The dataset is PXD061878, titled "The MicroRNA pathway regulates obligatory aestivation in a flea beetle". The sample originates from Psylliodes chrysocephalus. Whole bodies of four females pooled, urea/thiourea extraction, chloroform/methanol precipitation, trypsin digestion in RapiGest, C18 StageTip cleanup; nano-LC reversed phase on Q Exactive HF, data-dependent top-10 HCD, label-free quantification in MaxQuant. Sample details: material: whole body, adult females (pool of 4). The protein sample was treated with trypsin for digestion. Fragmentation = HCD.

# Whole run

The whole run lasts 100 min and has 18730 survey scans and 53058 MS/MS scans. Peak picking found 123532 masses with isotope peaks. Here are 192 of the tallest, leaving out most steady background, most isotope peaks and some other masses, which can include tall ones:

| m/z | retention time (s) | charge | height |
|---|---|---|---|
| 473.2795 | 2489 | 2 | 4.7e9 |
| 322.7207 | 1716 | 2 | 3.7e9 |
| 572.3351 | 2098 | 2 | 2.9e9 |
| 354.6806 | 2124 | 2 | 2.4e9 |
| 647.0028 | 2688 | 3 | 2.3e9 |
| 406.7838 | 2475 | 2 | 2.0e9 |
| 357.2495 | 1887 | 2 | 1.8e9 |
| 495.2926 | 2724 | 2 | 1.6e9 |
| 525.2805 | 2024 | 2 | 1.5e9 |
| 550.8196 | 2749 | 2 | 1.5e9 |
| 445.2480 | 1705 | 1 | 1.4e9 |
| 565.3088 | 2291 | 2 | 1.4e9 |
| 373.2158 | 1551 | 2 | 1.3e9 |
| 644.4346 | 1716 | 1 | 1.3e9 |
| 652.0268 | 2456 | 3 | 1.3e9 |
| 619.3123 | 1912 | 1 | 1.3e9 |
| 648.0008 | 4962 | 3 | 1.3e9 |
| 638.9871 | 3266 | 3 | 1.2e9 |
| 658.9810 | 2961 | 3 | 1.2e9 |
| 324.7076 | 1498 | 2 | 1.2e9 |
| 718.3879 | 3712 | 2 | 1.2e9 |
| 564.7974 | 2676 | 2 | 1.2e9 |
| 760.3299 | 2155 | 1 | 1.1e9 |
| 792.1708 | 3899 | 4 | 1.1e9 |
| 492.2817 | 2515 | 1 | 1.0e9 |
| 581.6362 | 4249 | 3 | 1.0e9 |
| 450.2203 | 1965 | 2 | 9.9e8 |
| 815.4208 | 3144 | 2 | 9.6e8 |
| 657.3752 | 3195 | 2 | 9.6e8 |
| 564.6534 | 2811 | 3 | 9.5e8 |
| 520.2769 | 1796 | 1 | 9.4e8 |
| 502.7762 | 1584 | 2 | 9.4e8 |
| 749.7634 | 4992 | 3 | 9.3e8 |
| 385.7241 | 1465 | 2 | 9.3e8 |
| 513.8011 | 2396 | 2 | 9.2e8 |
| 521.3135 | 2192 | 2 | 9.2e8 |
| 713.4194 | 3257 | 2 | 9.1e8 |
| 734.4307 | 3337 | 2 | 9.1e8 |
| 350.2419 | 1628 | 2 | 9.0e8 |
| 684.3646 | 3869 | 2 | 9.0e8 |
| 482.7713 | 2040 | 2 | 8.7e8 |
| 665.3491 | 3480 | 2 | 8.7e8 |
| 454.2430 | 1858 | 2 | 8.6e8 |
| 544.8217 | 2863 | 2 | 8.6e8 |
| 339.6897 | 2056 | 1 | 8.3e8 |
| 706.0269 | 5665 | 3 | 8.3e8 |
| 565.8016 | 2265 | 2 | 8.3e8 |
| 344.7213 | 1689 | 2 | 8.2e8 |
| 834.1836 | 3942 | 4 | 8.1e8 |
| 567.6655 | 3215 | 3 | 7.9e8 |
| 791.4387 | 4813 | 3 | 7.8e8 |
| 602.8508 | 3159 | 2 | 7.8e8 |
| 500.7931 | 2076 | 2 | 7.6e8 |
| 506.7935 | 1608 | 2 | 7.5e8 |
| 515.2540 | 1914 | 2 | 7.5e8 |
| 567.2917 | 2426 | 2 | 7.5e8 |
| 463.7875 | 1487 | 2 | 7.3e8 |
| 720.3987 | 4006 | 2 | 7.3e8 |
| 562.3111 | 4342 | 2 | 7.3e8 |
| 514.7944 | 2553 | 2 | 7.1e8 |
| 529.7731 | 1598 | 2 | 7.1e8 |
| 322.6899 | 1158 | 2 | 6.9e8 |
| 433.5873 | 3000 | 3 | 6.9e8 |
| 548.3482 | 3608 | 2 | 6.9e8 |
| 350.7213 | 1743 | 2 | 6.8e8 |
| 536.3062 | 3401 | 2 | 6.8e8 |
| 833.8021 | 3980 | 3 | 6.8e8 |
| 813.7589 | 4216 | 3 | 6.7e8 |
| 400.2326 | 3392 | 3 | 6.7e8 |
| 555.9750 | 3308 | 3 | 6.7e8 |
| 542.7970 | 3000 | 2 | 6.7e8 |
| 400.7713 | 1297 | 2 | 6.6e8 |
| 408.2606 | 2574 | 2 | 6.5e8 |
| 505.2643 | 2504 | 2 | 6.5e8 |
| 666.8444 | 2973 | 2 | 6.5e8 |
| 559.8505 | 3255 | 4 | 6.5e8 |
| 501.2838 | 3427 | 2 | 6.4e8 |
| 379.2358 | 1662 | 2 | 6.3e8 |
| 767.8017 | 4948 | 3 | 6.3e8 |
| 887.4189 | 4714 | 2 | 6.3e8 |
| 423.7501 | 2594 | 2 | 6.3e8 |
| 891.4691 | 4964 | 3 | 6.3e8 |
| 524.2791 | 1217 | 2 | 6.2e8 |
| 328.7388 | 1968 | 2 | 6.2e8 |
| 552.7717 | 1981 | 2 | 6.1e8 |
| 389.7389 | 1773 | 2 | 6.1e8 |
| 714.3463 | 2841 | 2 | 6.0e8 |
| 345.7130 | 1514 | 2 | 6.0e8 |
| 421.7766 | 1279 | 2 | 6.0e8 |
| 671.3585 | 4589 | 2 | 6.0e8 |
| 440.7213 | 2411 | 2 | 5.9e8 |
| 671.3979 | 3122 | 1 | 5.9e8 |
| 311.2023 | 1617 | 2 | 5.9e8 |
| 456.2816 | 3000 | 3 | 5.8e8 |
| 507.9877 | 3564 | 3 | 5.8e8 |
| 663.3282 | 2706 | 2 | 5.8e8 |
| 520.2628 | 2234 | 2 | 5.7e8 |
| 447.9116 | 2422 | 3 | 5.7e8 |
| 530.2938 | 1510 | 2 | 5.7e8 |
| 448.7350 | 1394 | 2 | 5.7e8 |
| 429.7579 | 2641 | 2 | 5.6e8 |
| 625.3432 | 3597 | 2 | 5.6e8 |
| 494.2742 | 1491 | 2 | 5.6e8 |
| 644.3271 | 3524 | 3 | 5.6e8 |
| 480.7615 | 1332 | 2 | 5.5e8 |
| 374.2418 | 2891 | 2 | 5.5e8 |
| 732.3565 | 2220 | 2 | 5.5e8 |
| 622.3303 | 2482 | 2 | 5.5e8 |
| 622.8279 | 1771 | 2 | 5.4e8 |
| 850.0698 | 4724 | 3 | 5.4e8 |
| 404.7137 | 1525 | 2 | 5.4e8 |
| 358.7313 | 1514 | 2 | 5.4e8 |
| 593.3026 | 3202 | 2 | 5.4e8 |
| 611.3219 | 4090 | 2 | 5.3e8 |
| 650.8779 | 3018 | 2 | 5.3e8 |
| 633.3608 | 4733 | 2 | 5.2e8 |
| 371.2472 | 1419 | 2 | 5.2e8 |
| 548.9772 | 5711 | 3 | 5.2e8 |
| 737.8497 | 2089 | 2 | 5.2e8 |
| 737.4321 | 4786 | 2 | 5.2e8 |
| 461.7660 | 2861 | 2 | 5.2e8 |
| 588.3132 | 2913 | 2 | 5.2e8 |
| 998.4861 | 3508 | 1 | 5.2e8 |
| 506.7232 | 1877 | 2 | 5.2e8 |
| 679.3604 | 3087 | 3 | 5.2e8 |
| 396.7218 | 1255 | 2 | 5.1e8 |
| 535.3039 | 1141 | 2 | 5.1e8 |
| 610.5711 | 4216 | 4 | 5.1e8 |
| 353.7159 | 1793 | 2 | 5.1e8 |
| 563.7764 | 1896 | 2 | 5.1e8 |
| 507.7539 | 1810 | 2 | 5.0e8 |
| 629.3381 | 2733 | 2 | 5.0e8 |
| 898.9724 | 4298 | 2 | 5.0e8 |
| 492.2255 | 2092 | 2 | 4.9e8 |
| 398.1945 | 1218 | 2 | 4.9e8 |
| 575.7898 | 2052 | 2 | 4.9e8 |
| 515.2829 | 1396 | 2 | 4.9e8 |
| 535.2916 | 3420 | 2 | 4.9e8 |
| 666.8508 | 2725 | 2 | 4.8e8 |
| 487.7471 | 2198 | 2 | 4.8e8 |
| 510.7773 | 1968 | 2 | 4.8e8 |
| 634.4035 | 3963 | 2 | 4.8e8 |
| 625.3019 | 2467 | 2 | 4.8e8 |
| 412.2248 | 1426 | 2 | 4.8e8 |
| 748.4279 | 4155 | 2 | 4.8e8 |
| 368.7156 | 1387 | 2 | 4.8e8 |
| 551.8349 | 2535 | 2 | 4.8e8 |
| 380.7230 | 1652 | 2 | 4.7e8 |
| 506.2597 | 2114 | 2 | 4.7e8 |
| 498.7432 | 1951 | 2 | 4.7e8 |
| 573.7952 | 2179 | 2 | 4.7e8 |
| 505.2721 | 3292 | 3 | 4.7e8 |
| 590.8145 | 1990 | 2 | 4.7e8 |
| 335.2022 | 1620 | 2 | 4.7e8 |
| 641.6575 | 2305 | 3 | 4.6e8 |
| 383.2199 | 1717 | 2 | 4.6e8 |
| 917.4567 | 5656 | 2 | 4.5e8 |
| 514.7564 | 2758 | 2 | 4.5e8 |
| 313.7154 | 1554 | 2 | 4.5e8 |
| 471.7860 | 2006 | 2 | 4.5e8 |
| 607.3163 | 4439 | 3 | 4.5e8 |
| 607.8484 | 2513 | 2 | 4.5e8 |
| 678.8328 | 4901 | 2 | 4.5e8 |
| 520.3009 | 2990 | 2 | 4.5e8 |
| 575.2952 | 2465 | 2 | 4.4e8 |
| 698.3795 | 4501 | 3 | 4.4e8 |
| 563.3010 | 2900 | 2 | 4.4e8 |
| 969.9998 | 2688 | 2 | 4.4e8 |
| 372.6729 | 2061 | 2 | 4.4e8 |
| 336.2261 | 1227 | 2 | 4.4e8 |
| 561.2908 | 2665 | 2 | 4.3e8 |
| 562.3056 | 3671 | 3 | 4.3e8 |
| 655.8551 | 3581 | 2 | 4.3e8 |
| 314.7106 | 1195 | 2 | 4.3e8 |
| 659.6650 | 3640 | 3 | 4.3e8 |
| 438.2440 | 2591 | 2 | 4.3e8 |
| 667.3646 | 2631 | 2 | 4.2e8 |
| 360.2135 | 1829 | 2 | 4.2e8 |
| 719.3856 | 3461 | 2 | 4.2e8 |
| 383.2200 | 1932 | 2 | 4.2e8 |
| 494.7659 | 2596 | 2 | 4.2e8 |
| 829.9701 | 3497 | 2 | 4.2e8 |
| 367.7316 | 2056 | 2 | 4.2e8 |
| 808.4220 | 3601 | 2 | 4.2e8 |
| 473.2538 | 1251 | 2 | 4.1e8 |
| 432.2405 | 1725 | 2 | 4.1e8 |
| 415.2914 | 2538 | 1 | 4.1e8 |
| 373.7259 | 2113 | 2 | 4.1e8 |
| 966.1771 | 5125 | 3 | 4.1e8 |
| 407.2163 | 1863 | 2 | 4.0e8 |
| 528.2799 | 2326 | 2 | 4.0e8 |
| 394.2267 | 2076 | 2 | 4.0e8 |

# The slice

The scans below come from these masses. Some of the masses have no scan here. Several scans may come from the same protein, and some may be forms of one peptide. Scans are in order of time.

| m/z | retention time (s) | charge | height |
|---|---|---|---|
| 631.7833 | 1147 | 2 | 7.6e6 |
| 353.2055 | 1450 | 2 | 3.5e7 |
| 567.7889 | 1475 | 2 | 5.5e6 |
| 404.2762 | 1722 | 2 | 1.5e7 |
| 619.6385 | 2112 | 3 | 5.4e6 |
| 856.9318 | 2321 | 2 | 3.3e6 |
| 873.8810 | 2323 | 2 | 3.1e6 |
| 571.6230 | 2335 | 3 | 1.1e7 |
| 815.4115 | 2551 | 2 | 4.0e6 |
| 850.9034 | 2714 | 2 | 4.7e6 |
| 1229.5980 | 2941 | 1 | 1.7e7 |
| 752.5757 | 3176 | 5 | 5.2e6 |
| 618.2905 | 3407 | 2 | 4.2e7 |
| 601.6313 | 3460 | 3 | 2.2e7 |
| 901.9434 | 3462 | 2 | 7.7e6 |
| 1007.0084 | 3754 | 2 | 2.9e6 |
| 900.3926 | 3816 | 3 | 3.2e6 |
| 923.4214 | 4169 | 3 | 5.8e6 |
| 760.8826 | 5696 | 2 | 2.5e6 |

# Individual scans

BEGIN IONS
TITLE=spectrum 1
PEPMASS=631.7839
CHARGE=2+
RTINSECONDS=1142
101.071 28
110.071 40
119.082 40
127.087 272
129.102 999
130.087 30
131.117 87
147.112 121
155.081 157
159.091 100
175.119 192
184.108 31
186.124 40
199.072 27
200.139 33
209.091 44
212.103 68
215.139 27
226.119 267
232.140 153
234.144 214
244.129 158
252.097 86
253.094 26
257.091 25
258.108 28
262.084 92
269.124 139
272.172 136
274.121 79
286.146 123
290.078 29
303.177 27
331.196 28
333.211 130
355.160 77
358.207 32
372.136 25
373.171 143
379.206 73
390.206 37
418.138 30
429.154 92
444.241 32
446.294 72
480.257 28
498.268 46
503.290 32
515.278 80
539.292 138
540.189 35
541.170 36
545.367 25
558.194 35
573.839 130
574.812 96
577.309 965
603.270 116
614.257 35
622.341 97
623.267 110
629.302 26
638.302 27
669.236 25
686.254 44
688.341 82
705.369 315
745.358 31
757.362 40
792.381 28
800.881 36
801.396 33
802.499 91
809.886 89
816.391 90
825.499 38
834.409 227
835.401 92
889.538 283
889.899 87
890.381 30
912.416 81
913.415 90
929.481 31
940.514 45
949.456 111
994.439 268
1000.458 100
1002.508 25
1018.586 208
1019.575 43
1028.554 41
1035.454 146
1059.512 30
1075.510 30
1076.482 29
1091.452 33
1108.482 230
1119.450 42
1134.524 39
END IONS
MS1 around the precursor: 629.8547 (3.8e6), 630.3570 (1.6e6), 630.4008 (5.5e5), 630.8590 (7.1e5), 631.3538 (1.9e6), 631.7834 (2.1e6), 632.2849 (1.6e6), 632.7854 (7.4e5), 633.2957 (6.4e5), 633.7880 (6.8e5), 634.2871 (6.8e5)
Peptide: GPNC[+57.0215]EQPTFGR (almost certain)
Source protein: lysozyme (PSYICH_LOCUS11815, A0A9P0D1R6)
Interpreted peaks:
mz,ion
577.309,y5
705.369,y6
127.087,a2
994.439,y8
1108.482,y9
834.409,y7
175.119,y1
155.081,b2
232.140,y2
269.124,b3
603.270,y10^2
623.267,p-NH3^2
429.154,b4
816.391,y7-H2O
252.097,b3-NH3
688.341,y6-NH3
355.160,internal EQP
379.206,y3
686.254,b6
541.170,b5-NH3
558.194,b5
540.189,b5-H2O
1091.452,y9-NH3
418.138,internal C[+57.0215]EQ
480.257,y4
101.071,immonium Q
372.136,internal PNC[+57.0215]

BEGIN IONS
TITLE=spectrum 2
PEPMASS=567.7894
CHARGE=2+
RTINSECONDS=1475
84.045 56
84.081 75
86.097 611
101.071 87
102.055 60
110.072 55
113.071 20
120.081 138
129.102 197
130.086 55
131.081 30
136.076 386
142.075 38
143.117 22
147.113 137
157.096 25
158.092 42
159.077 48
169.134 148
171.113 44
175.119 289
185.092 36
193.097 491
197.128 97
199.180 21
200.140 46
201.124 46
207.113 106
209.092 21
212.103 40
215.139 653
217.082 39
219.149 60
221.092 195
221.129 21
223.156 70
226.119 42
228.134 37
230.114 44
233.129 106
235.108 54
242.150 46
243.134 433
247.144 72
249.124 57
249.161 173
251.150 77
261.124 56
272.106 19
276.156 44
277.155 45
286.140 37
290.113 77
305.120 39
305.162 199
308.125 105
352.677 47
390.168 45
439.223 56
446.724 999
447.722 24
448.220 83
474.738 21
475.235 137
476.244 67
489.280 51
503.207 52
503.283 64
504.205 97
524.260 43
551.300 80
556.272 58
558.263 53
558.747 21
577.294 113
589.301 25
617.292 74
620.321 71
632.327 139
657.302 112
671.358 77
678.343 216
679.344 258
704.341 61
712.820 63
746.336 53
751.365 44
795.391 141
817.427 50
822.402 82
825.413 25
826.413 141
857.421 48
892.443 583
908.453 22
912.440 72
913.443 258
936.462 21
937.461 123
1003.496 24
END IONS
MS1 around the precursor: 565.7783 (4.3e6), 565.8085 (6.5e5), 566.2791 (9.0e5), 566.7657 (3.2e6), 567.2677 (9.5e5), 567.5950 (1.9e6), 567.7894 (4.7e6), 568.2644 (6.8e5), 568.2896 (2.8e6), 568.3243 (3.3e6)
Peptide: IEPYENIEK (highly likely)
Source protein: Uncharacterized protein (PSYICH_LOCUS5437, A0A9P0GCH6)
Interpreted peaks:
mz,ion
446.724,y7^2
215.139,a2
86.097,immonium L/I
892.443,y7
243.134,b2
136.076,immonium Y
129.102,y1-H2O
795.391,y6
632.327,y5
147.113,y1
84.081,immonium K-NH3
617.292,internal PYENI
503.283,y4
102.055,immonium E
84.045,immonium E-H2O
130.086,y1-NH3
746.336,b6
390.168,internal EPY
276.156,y2

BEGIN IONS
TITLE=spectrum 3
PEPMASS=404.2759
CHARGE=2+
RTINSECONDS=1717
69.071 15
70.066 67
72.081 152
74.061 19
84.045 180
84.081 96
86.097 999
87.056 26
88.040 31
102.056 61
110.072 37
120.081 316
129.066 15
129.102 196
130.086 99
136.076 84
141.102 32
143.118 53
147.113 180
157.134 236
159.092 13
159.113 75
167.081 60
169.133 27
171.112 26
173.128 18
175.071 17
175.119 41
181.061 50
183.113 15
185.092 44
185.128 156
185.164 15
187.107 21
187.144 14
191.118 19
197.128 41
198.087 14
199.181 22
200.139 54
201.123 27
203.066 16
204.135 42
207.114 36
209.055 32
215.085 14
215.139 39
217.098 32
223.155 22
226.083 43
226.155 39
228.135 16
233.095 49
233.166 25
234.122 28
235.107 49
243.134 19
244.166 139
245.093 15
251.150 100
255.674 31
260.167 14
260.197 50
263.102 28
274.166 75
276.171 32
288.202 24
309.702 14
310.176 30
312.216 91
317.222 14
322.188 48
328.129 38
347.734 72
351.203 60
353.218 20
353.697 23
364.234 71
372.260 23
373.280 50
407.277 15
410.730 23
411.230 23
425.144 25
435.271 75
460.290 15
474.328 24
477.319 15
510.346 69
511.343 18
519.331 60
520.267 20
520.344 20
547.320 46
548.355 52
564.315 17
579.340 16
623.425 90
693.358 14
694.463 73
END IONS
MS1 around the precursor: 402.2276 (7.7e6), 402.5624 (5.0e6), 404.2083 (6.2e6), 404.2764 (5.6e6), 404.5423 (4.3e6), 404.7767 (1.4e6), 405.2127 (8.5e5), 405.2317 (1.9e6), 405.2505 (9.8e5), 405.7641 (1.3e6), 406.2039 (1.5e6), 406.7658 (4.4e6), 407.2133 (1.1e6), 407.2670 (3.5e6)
Peptide: LAIHLLK (almost certain)
Source protein: lysozyme (PSYICH_LOCUS11815, A0A9P0D1R6)
Interpreted peaks:
mz,ion
86.097,immonium L/I
157.134,a2
129.102,y1-H2O
147.113,y1
185.128,b2
130.086,y1-NH3
84.081,immonium K-NH3
312.216,y5^2
623.425,y5
435.271,b4
694.463,y6
347.734,y6^2
364.234,internal IHL
510.346,y4
548.355,b5
373.280,y3
260.197,y2
322.188,internal AIH
110.072,immonium H
255.674,y4^2
477.319,internal IHLL
407.277,a4

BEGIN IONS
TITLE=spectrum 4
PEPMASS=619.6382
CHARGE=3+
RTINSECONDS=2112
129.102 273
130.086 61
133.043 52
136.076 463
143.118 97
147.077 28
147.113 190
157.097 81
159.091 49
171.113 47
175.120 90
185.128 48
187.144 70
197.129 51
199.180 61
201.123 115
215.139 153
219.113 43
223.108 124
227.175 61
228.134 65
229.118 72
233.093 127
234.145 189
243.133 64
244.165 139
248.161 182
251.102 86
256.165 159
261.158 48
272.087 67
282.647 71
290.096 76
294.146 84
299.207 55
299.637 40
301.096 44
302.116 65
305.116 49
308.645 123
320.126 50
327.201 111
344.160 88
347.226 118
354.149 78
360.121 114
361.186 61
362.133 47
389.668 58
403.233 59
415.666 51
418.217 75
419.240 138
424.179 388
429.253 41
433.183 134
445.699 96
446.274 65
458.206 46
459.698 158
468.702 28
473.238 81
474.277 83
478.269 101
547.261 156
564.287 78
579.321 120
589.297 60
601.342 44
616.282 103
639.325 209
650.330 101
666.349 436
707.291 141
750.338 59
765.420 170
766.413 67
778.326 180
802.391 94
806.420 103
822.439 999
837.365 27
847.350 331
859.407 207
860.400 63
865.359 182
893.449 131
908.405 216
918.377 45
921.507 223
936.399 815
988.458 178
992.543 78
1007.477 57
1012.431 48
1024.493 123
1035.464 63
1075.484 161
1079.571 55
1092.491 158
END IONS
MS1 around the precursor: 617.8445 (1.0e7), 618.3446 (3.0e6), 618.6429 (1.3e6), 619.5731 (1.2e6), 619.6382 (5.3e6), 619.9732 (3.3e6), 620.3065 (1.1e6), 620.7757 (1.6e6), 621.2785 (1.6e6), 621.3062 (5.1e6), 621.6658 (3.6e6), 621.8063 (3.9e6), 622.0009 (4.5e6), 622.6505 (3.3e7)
Peptide: RFNEC[+57.0215]ASAVGVSTMLSK (almost certain)
Source protein: lysozyme (PSYICH_LOCUS11815, A0A9P0D1R6)
Interpreted peaks:
mz,ion
822.439,y8
936.399,b8
666.349,y6
424.179,b7-H2O^2
847.350,b7-H2O
129.102,y1-H2O
921.507,y9
908.405,a8
147.113,y1
234.145,y2
865.359,b7
778.326,b6
765.420,y7
256.165,internal VGV
1092.491,b10
459.698,b8-H2O^2
547.261,b4
707.291,b5
433.183,b7^2
233.093,internal TM
579.321,y5
347.226,y3
201.123,internal LS
327.201,internal AVGV
478.269,y4
143.118,internal AV-CO
157.097,internal VG
992.543,y10
354.149,b5^2
418.217,b3
302.116,internal STM-H2O
228.134,internal AVG
1035.464,b9
130.086,y1-NH3
750.338,a6
389.668,b6^2
1007.477,a9
1079.571,y11
133.043,immonium C(cam)
320.126,internal STM
171.113,internal AV
918.377,b8-H2O
468.702,b8^2
837.365,a7

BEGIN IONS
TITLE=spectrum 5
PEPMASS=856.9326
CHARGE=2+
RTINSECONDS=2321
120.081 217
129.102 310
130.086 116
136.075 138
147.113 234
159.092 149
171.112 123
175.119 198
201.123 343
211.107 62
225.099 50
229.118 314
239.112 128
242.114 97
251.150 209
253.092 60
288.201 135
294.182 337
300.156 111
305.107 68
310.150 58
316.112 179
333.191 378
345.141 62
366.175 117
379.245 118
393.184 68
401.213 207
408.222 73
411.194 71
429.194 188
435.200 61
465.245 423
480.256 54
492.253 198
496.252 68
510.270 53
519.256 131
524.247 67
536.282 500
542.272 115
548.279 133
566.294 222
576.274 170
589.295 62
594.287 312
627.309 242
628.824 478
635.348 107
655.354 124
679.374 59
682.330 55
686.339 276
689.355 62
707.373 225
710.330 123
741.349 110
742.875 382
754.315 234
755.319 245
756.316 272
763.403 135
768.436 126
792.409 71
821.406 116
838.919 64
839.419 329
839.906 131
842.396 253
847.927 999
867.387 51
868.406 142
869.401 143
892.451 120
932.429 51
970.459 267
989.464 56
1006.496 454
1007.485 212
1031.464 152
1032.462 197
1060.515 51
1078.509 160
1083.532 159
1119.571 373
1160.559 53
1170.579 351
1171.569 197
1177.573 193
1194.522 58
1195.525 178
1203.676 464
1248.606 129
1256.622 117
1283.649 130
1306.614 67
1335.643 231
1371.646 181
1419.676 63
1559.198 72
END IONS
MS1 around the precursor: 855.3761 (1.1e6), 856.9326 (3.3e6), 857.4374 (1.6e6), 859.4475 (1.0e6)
Peptide: EVLDHLNEQVAGNFK (almost certain)
Source protein: Uncharacterized protein (PSYICH_LOCUS5437, A0A9P0GCH6)
Interpreted peaks:
mz,ion
847.927,p-H2O^2
536.282,y5
628.824,y11^2
1006.496,y9
465.245,y4
742.875,y13^2
1119.571,y10
201.123,a2
294.182,y2
229.118,b2
594.287,b5
129.102,y1-H2O
686.339,y12^2
147.113,y1
707.373,b6
566.294,a5
120.081,immonium F
251.150,internal HL
1177.573,b10
1371.646,y12
576.274,b5-H2O
1078.509,b9
763.403,y7
519.256,y5-NH3
1248.606,b11
171.112,internal VA
892.451,y8
366.175,internal LDH
1256.622,y11
821.406,b7
130.086,y1-NH3
635.348,y6
408.222,y3
792.409,y14^2
1419.676,b13
689.355,b6-H2O
211.107,b2-H2O
589.295,b10^2
253.092,internal DH
679.374,a6
989.464,y9-NH3
1160.559,b10-NH3
1060.515,b9-H2O
932.429,b8-H2O
225.099,internal DH-CO

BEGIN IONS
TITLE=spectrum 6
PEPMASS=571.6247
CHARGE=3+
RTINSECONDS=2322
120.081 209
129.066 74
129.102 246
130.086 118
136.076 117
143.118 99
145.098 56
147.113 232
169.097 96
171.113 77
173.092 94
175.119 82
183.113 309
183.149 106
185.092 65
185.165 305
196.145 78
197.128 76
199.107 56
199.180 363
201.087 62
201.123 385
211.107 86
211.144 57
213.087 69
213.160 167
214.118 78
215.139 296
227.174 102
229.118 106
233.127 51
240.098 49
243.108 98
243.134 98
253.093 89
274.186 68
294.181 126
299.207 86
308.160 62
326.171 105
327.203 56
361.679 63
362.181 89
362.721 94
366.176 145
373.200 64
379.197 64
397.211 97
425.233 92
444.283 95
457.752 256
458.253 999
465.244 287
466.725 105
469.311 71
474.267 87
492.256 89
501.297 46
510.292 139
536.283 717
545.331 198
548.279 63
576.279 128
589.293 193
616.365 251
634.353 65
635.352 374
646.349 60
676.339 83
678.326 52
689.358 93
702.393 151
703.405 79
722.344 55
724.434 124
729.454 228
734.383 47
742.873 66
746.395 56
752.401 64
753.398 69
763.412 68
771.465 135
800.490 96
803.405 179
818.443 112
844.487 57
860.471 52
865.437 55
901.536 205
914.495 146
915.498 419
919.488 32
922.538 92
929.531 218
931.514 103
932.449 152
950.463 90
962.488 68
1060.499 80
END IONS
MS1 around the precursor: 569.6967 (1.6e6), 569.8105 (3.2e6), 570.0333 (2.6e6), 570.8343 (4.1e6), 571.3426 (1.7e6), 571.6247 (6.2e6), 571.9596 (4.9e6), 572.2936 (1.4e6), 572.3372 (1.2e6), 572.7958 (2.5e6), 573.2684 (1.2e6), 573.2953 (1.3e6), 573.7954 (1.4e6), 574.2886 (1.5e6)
The same neutral mass as scan 5, at another charge and at about the same time. Shared peaks include that scan's b10^2, y1, y2, y4, y5, y6, y7 and y13^2.
Peptide: EVLDHLNEQVAGNFK (almost certain)
Source protein: Uncharacterized protein (PSYICH_LOCUS5437, A0A9P0GCH6)
Interpreted peaks:
mz,ion
536.283,y5
201.123,a2
635.352,y6
465.244,y4
129.102,y1-H2O
147.113,y1
120.081,immonium F
589.293,b10^2
803.405,b7-H2O
932.449,b8-H2O
366.176,internal LDH
576.279,b5-H2O
294.181,y2
130.086,y1-NH3
229.118,b2
466.725,b8-H2O^2
243.108,internal AGN
689.358,b6-H2O
950.463,b8
211.107,b2-H2O
1060.499,b9-H2O
763.412,y7
742.873,y13^2
746.395,y7-NH3
233.127,y4^2

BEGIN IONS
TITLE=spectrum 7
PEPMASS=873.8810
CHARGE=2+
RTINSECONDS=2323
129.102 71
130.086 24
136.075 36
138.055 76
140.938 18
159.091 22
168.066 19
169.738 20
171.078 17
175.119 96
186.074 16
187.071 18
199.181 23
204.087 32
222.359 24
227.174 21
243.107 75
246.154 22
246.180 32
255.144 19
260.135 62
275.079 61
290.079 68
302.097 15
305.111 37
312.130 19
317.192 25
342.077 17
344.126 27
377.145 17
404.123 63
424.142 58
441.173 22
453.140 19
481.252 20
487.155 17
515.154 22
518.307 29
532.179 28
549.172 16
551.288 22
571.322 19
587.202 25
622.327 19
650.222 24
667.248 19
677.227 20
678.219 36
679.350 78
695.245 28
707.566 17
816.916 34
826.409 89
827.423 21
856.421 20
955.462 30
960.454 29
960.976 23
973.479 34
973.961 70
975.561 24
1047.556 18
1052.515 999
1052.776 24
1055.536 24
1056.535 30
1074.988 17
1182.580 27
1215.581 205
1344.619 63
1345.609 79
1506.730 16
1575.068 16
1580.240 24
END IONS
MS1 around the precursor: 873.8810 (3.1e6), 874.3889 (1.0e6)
Peptide: GANC[+57.0215]EYPEFGAAYAAR (almost certain)
Source protein: a variant or close relative of lysozyme (PSYICH_LOCUS11815, A0A9P0D1R6)
Interpreted peaks:
mz,ion
1052.515,y10
1215.581,y11
175.119,y1
826.409,y8
679.350,y7
243.107,b3
290.079,internal C[+57.0215]E
404.123,internal NC[+57.0215]E
1344.619,y12
275.079,internal NC[+57.0215]
678.219,b6-NH3
136.075,immonium Y
955.462,y9
532.179,b5
695.245,b6
317.192,y3
551.288,y5
246.154,y2
515.154,b5-NH3
677.227,b6-H2O
622.327,y6
667.248,a6
453.140,internal C[+57.0215]EY

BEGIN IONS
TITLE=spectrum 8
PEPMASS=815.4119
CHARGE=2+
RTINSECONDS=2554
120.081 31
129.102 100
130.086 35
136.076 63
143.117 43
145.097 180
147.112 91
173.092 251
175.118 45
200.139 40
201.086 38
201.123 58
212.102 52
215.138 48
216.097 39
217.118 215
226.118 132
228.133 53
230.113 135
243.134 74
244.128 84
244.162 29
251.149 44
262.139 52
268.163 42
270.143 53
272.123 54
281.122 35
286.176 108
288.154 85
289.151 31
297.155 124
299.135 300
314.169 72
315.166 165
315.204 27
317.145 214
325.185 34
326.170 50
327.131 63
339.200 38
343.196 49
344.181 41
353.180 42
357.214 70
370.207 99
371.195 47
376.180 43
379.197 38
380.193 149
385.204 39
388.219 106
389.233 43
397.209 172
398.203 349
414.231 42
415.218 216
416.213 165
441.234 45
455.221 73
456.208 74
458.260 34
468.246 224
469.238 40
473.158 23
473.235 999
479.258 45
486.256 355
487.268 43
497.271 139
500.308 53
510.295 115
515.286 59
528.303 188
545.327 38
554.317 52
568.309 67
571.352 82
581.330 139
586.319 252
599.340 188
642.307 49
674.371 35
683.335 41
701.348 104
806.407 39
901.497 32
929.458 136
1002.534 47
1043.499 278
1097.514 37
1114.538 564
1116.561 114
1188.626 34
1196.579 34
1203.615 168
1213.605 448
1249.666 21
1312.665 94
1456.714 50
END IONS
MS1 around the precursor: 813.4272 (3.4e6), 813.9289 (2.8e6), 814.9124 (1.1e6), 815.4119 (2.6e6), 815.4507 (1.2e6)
Peptide: TAGSVVANLDDLPNDK isolated at M+1 (almost certain)
Source protein: lysozyme (PSYICH_LOCUS11815, A0A9P0D1R6)
Interpreted peaks:
mz,ion
473.235,y4
1114.538,y10
1213.605,y11
398.203,b5-H2O
299.135,b4-H2O
1043.499,b11
586.319,b7
173.092,b2
317.145,b4
145.097,a2
315.166,internal AGSV
416.213,b5
497.271,b6-H2O
929.458,y8
230.113,b3
286.176,internal SVV
388.219,a5
701.348,y6
129.102,y1-H2O
1312.665,y12
147.112,y1
244.128,y2-H2O
456.208,y4-NH3
455.221,y4-H2O
357.214,internal SVVA
568.309,b7-H2O
327.131,internal PND
515.286,b6
228.133,internal NL
212.102,b3-H2O
262.139,y2
1456.714,y14
326.170,internal DLP
343.196,internal GSVV
376.180,y3
268.163,internal SVV-H2O
683.335,b8-NH3
200.139,internal NL-CO
216.097,internal AGS
1097.514,y10-NH3
130.086,y1-NH3
325.185,internal LPN
1196.579,y11-NH3
289.151,a4

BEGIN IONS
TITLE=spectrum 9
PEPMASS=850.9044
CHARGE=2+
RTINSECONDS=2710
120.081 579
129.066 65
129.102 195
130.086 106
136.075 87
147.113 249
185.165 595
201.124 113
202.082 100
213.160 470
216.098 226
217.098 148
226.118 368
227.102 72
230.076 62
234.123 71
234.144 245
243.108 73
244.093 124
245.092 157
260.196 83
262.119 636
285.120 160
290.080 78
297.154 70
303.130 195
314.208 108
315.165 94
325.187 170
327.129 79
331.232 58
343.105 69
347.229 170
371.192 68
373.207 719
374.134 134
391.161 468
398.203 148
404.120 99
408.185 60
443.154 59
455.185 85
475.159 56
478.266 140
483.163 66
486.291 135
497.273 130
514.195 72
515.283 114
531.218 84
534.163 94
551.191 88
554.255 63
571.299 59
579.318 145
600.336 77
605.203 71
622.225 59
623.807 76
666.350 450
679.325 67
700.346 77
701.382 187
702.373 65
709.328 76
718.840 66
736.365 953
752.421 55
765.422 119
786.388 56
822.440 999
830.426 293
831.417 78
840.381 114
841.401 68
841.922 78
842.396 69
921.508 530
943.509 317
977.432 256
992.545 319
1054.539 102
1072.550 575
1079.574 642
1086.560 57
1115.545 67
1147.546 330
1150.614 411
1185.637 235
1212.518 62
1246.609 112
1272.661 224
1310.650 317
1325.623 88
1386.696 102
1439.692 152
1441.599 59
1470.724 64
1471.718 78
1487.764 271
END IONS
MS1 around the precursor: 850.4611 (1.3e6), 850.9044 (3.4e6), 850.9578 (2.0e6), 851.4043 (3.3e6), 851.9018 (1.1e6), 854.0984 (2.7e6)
Against scan 4, the neutral mass is about 156.10 Da lighter. The peaks in common include that scan's y4, y5, y6, y7, y8, y9, y10 and y11. Moved by the same mass: scan 4's b3 to 262.119 (b2 here), b4 to 391.161 (b3 here), b5 to 551.191 (b4 here), b6 to 622.225 (b5 here).
Peptide: FNEC[+57.0215]ASAVGVSTMLSK (almost certain)
Source protein: lysozyme (PSYICH_LOCUS11815, A0A9P0D1R6)
Interpreted peaks:
mz,ion
822.440,y8
1079.574,y11
262.119,b2
120.081,immonium F
921.508,y9
391.161,b3
666.350,y6
1150.614,y12
992.545,y10
1310.650,y13
147.113,y1
234.144,y2
129.102,y1-H2O
347.229,y3
245.092,b2-NH3
1439.692,y14
579.318,y5
478.266,y4
374.134,b3-NH3
765.422,y7
130.086,y1-NH3
404.120,internal NEC[+57.0215]
534.163,b4-NH3
315.165,internal SAVG
551.191,b4
234.123,a2
605.203,b5-NH3
842.396,p-NH3^2
622.225,b5
475.159,internal NEC[+57.0215]A

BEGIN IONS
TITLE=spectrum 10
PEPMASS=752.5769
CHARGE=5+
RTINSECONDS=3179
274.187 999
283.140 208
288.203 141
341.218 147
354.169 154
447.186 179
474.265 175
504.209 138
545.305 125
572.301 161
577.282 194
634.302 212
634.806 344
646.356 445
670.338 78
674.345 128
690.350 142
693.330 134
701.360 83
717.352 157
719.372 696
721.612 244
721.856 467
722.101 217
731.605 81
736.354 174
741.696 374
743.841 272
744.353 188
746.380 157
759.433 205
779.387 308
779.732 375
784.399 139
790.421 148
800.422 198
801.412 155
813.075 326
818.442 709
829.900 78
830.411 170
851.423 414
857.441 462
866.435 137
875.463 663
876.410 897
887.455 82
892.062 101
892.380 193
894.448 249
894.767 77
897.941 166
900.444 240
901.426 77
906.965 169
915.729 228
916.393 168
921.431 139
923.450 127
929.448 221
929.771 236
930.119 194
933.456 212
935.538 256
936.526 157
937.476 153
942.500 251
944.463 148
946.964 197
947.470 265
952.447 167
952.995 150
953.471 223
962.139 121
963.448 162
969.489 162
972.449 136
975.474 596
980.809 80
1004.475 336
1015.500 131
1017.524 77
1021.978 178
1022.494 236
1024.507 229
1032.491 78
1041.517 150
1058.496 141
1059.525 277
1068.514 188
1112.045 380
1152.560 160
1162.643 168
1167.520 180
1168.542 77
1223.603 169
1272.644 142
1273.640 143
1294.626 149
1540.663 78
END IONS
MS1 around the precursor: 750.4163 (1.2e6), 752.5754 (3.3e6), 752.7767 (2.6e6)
Peptide: KLQSDFVGPSFDTISSVGPHGAIIHYQPSDSTDVR isolated at M+1 (almost certain)
Source protein: Uncharacterized protein (PSYICH_LOCUS5437, A0A9P0GCH6)
Interpreted peaks:
mz,ion
274.187,y2
876.410,y8
818.442,b7
719.372,b6
875.463,b8
975.474,y18^2
857.441,b8-H2O
851.423,y24^3
1112.045,y21^2
741.696,y21^3
1004.475,y9
813.075,y23^3
779.387,y22^3
1059.525,y20-H2O^2
947.470,y17^2 13C
900.444,y25^3
929.448,y26^3
933.456,b18^2
800.422,b7-H2O
946.964,y17^2
1068.514,y20^2
1167.520,y10
447.186,internal PSFD
572.301,b5
801.412,y14^2
1041.517,b10-H2O
701.360,b6-H2O
980.809,y28^3
829.900,y15^2

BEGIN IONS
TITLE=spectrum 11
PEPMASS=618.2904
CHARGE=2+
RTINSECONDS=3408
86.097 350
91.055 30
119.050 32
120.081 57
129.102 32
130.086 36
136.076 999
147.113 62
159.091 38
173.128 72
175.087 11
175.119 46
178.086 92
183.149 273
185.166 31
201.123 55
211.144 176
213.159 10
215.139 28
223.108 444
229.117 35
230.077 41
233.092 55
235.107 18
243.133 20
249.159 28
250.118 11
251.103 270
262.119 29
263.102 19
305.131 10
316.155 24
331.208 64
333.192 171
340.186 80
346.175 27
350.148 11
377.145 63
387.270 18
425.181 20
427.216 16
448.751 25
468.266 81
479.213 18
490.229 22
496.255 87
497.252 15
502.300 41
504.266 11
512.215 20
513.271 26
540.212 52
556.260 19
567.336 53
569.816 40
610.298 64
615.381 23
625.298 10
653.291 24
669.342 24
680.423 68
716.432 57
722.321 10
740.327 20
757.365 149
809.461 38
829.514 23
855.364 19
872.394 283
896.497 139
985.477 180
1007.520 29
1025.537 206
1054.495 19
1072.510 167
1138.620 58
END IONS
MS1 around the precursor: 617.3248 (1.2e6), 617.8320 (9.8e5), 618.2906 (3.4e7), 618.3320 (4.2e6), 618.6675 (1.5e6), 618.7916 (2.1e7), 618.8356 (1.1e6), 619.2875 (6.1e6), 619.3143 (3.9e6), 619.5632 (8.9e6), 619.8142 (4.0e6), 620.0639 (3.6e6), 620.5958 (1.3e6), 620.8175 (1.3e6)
Peptide: YSIDFNYWK (almost certain)
Source protein: lysozyme (PSYICH_LOCUS11815, A0A9P0D1R6)
Interpreted peaks:
mz,ion
136.076,immonium Y
223.108,a2
86.097,immonium L/I
872.394,y6
251.103,b2
985.477,y7
333.192,y2
1072.510,y8
757.365,y5
496.255,y3
173.128,internal SI-CO
610.298,y4
377.145,internal DFN
147.113,y1
120.081,immonium F
201.123,internal SI
233.092,b2-H2O
540.212,internal DFNY
159.091,immonium W
130.086,y1-NH3
229.117,internal ID
129.102,y1-H2O
262.119,internal FN
346.175,b3-H2O
490.229,internal IDFN
740.327,b6
425.181,internal FNY
1054.495,y8-H2O
855.364,y6-NH3
263.102,internal DF
479.213,b4
235.107,internal DF-CO
350.148,internal YW
722.321,b6-H2O

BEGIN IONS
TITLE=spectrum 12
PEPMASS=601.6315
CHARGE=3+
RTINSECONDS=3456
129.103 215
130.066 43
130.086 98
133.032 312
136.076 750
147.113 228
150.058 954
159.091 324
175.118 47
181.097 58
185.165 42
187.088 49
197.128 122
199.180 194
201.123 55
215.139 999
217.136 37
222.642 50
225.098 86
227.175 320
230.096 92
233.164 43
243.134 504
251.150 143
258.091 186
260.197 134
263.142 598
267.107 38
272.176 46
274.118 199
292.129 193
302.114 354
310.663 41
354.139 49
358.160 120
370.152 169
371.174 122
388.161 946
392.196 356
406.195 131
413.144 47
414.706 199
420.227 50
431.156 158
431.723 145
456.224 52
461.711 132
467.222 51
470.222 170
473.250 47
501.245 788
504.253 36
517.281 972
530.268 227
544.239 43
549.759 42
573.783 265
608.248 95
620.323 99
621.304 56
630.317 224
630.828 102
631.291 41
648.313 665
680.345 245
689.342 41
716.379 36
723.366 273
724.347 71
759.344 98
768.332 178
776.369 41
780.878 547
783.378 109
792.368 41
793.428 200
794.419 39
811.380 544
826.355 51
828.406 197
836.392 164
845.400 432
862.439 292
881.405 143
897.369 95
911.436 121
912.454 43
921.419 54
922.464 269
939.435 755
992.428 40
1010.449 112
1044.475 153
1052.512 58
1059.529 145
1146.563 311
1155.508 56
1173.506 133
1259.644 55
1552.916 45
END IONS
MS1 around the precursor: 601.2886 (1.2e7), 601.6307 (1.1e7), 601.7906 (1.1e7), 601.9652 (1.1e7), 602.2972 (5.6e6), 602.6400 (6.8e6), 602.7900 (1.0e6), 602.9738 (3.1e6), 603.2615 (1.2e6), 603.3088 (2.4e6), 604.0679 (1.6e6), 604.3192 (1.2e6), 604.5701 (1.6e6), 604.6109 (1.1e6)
Peptide: IEDWLSHELYPC[+57.0215]IK (almost certain)
Source protein: lysozyme (PSYICH_LOCUS11815, A0A9P0D1R6)
Interpreted peaks:
mz,ion
215.139,a2
517.281,y4
136.076,immonium Y
780.878,y12^2
243.134,b2
845.400,y13^2
159.091,immonium W
1146.563,y9
723.366,y11^2
922.464,y7
573.783,y9^2
680.345,y5
147.113,y1
530.268,y8^2
129.103,y1-H2O
793.428,y6
836.392,y13-H2O^2
431.156,internal EDW
1059.529,y8
260.197,y2
406.195,internal ELY
371.174,internal PC[+57.0215]I
358.160,b3
1010.449,b8
130.086,y1-NH3
1259.644,y10
467.222,internal LSHE
420.227,y3
354.139,internal SHE
413.144,internal EDW-H2O
544.239,b4

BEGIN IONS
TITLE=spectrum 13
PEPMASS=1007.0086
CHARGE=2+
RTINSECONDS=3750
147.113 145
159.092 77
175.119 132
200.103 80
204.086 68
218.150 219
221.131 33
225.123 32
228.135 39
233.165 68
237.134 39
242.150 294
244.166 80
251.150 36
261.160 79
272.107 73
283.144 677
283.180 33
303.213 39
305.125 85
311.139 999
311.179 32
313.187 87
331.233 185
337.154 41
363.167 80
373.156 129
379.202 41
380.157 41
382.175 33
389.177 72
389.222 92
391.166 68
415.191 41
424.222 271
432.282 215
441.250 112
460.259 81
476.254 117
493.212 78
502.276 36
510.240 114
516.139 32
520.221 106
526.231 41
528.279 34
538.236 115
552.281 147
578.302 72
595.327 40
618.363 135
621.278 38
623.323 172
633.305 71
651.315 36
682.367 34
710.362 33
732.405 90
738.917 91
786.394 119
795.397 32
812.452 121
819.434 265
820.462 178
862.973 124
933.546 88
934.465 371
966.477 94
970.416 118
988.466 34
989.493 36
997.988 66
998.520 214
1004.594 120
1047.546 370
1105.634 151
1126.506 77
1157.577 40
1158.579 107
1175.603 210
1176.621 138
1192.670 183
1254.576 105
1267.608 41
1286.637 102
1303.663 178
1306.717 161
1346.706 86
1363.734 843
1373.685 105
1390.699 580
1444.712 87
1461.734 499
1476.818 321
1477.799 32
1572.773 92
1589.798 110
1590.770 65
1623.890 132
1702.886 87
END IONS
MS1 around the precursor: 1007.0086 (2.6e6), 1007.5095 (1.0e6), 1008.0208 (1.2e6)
Peptide: YFLQASQQLDSNWTLAK (almost certain)
Source protein: Uncharacterized protein (PSYICH_LOCUS5437, A0A9P0GCH6)
Interpreted peaks:
mz,ion
311.139,b2
283.144,a2
1390.699,y12
1461.734,y13
934.465,y8
1047.546,y9
242.150,internal LQ
424.222,b3
819.434,y7
218.150,y2
432.282,y4
1175.603,y10
331.233,y3
1303.663,y11
623.323,b5
552.281,b4
147.113,y1
618.363,y5
786.394,y14-H2O^2
1589.798,y14
1158.579,y10-NH3
1373.685,y12-NH3
1286.637,y11-NH3
966.477,b8
1572.773,y14-NH3
732.405,y6
1444.712,y13-NH3
313.187,internal LQA
1702.886,y15
460.259,internal FLQA
200.103,internal QA
261.160,internal FL
159.092,immonium W
233.165,internal FL-CO
415.191,internal QASQ
595.327,a5
710.362,b6
795.397,y14^2

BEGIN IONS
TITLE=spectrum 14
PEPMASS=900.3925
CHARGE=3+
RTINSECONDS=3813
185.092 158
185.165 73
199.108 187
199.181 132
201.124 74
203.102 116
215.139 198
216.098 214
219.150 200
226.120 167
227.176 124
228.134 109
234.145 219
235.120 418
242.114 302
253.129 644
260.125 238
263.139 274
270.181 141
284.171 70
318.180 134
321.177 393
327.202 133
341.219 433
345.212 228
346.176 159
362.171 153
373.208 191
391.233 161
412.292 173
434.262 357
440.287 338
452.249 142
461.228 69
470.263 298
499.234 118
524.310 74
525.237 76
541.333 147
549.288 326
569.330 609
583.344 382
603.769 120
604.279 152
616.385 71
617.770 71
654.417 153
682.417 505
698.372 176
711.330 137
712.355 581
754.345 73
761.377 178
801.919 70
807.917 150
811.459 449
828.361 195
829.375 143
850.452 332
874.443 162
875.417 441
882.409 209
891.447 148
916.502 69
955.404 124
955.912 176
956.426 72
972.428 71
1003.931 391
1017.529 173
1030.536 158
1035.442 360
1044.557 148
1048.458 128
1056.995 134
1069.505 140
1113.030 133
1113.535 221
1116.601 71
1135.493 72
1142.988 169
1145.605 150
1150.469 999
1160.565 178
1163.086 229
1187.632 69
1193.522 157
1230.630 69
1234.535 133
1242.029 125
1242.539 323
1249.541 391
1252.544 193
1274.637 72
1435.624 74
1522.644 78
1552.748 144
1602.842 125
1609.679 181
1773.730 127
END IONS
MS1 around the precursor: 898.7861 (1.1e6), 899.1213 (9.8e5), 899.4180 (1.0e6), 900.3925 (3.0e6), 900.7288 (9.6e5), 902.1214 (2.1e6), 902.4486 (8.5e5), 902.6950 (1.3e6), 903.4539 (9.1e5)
Peptide: AGSPTFMPHYSSWVDC[+57.0215]YYDLSSK isolated at M+1 (almost certain)
Source protein: Mitochondrial carrier-like protein 2 (PSYICH_LOCUS2325, A0A9P0CFD0)
Interpreted peaks:
mz,ion
1150.469,y9
712.355,y6
875.417,y7
321.177,y3
1003.931,y16^2
1249.541,y10
1035.442,y8
434.262,y4
549.288,y5
1242.539,y20^2 13C
242.114,internal GSP
234.145,y2
216.098,b3
828.361,y20^3
1609.679,y13
955.912,y15^2 13C
1142.988,y18^2
346.176,internal PTF
1193.522,y19^2
711.330,internal PTFMPH
1242.029,y20^2
955.404,y15^2
1522.644,y12
1435.624,y11

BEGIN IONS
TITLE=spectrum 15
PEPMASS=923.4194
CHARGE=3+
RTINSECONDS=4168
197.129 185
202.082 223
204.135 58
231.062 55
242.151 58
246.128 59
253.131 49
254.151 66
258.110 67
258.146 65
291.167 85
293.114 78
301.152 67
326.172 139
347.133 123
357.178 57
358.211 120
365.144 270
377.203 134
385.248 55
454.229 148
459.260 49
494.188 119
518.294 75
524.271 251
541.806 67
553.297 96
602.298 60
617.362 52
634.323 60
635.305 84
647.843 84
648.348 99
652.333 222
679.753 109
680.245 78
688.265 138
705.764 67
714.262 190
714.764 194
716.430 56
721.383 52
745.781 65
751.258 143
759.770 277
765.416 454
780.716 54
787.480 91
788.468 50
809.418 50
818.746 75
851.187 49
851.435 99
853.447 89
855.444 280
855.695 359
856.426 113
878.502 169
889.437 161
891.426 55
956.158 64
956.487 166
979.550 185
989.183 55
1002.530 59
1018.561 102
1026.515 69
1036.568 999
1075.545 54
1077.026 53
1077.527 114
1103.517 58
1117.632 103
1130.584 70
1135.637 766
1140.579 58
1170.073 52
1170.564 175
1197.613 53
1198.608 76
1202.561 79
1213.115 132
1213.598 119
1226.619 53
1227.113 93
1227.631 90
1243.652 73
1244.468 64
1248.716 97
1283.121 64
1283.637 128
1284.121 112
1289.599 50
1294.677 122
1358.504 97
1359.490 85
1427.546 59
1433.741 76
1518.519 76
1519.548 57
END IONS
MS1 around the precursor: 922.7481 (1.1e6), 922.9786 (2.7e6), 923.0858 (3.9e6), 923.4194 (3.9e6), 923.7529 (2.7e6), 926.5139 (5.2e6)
Peptide: NSYESC[+57.0215]MKDENC[+57.0215]IVGTIIQFTEK isolated at M+2 (almost certain)
Source protein: lysozyme (PSYICH_LOCUS11815, A0A9P0D1R6)
Interpreted peaks:
mz,ion
1036.568,y9
1135.637,y10
765.416,y6
759.770,b12^2
365.144,b3
524.271,y4
202.082,b2
652.333,y5
979.550,y8
878.502,y7
751.258,b12-NH3^2
377.203,y3
347.133,b3-H2O
494.188,b4
679.753,b11^2
1117.632,y10-H2O
1018.561,y9-H2O
1248.716,y11
1358.504,b11
635.305,y5-NH3
293.114,internal YE
1518.519,b12
258.146,y2-H2O
1244.468,b10
634.323,y5-H2O
242.151,internal IQ
385.248,internal GTII

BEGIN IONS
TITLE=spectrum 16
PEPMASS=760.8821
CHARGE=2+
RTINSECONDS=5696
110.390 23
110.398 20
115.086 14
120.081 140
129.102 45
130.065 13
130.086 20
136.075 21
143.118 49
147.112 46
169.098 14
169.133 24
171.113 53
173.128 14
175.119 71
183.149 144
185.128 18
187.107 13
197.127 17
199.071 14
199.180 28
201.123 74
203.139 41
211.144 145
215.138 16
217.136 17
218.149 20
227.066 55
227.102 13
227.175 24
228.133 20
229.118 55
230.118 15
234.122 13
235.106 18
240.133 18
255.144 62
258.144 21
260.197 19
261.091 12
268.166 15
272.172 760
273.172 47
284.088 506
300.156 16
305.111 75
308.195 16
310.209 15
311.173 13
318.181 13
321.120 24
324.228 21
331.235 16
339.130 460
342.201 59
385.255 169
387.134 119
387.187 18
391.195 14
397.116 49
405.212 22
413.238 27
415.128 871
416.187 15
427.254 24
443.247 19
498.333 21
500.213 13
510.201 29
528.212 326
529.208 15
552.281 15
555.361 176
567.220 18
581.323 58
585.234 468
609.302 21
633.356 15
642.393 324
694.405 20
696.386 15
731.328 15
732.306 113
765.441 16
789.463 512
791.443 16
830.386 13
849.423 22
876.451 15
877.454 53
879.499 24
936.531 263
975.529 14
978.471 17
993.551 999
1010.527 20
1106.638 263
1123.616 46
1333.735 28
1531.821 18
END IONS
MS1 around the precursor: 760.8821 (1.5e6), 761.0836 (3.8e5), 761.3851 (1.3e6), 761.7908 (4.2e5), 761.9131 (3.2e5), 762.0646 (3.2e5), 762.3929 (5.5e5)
Peptide: EN[-17.0265]GMLGFFSGLIPR (more likely than not)
Source protein: Mitochondrial carrier-like protein 2 (PSYICH_LOCUS2325, A0A9P0CFD0), if the peptide is right
Interpreted peaks:
mz,ion
993.551,y9
415.128,b4
272.172,y2
789.463,y7
284.088,b3
585.234,b6
528.212,b5
642.393,y6
936.531,y8
1106.638,y10
555.361,y5
385.255,y3
211.144,internal IP
183.149,internal IP-CO
120.081,immonium F
387.134,a4
732.306,b7
175.119,y1
255.144,y2-NH3
227.066,b2
171.113,internal LG
397.116,b4-H2O
143.118,internal LG-CO
510.201,b5-H2O
199.180,internal LI-CO
227.175,internal LI
405.212,internal FSGL
258.144,internal SGL
324.228,internal LIP
235.106,internal FS
240.133,internal SGL-H2O
567.220,b6-H2O
199.071,a2
318.181,internal LGF

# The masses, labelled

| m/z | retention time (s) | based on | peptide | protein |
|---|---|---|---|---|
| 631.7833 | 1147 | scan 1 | GPNC[+57.0215]EQPTFGR | lysozyme (A0A9P0D1R6) |
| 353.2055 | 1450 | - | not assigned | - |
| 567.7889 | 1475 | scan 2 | IEPYENIEK | Uncharacterized protein (A0A9P0GCH6) |
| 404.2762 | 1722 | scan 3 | LAIHLLK | lysozyme (A0A9P0D1R6) |
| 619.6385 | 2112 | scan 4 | RFNEC[+57.0215]ASAVGVSTMLSK | lysozyme (A0A9P0D1R6) |
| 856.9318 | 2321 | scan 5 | EVLDHLNEQVAGNFK | Uncharacterized protein (A0A9P0GCH6) |
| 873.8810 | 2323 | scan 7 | GANC[+57.0215]EYPEFGAAYAAR | a variant or close relative of lysozyme (A0A9P0D1R6) |
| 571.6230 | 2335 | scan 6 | EVLDHLNEQVAGNFK | Uncharacterized protein (A0A9P0GCH6) |
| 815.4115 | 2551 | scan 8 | TAGSVVANLDDLPNDK isolated at M+1 | lysozyme (A0A9P0D1R6) |
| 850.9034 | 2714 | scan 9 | FNEC[+57.0215]ASAVGVSTMLSK | lysozyme (A0A9P0D1R6) |
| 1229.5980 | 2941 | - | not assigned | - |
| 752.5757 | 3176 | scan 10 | KLQSDFVGPSFDTISSVGPHGAIIHYQPSDSTDVR isolated at M+1 | Uncharacterized protein (A0A9P0GCH6) |
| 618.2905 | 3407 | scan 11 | YSIDFNYWK | lysozyme (A0A9P0D1R6) |
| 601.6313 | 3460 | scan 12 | IEDWLSHELYPC[+57.0215]IK | lysozyme (A0A9P0D1R6) |
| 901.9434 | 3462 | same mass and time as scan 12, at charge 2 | IEDWLSHELYPC[+57.0215]IK | lysozyme (A0A9P0D1R6) |
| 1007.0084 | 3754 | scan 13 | YFLQASQQLDSNWTLAK | Uncharacterized protein (A0A9P0GCH6) |
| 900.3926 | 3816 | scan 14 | AGSPTFMPHYSSWVDC[+57.0215]YYDLSSK isolated at M+1 | Mitochondrial carrier-like protein 2 (A0A9P0CFD0) |
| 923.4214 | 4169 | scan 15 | NSYESC[+57.0215]MKDENC[+57.0215]IVGTIIQFTEK isolated at M+2 | lysozyme (A0A9P0D1R6) |
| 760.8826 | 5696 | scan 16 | EN[-17.0265]GMLGFFSGLIPR (uncertain) | Mitochondrial carrier-like protein 2 (A0A9P0CFD0), if the peptide is right |

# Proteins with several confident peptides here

- Scans 1, 3, 4, 7, 8, 9, 11, 12 and 15: 9 peptides of lysozyme (PSYICH_LOCUS11815, A0A9P0D1R6) or of its close relatives.
- Scans 2, 5, 6, 10 and 13: 4 peptides of Uncharacterized protein (PSYICH_LOCUS5437, A0A9P0GCH6). These scans cover residues 111-127, 278-301 and 397-431 of its 648 residues.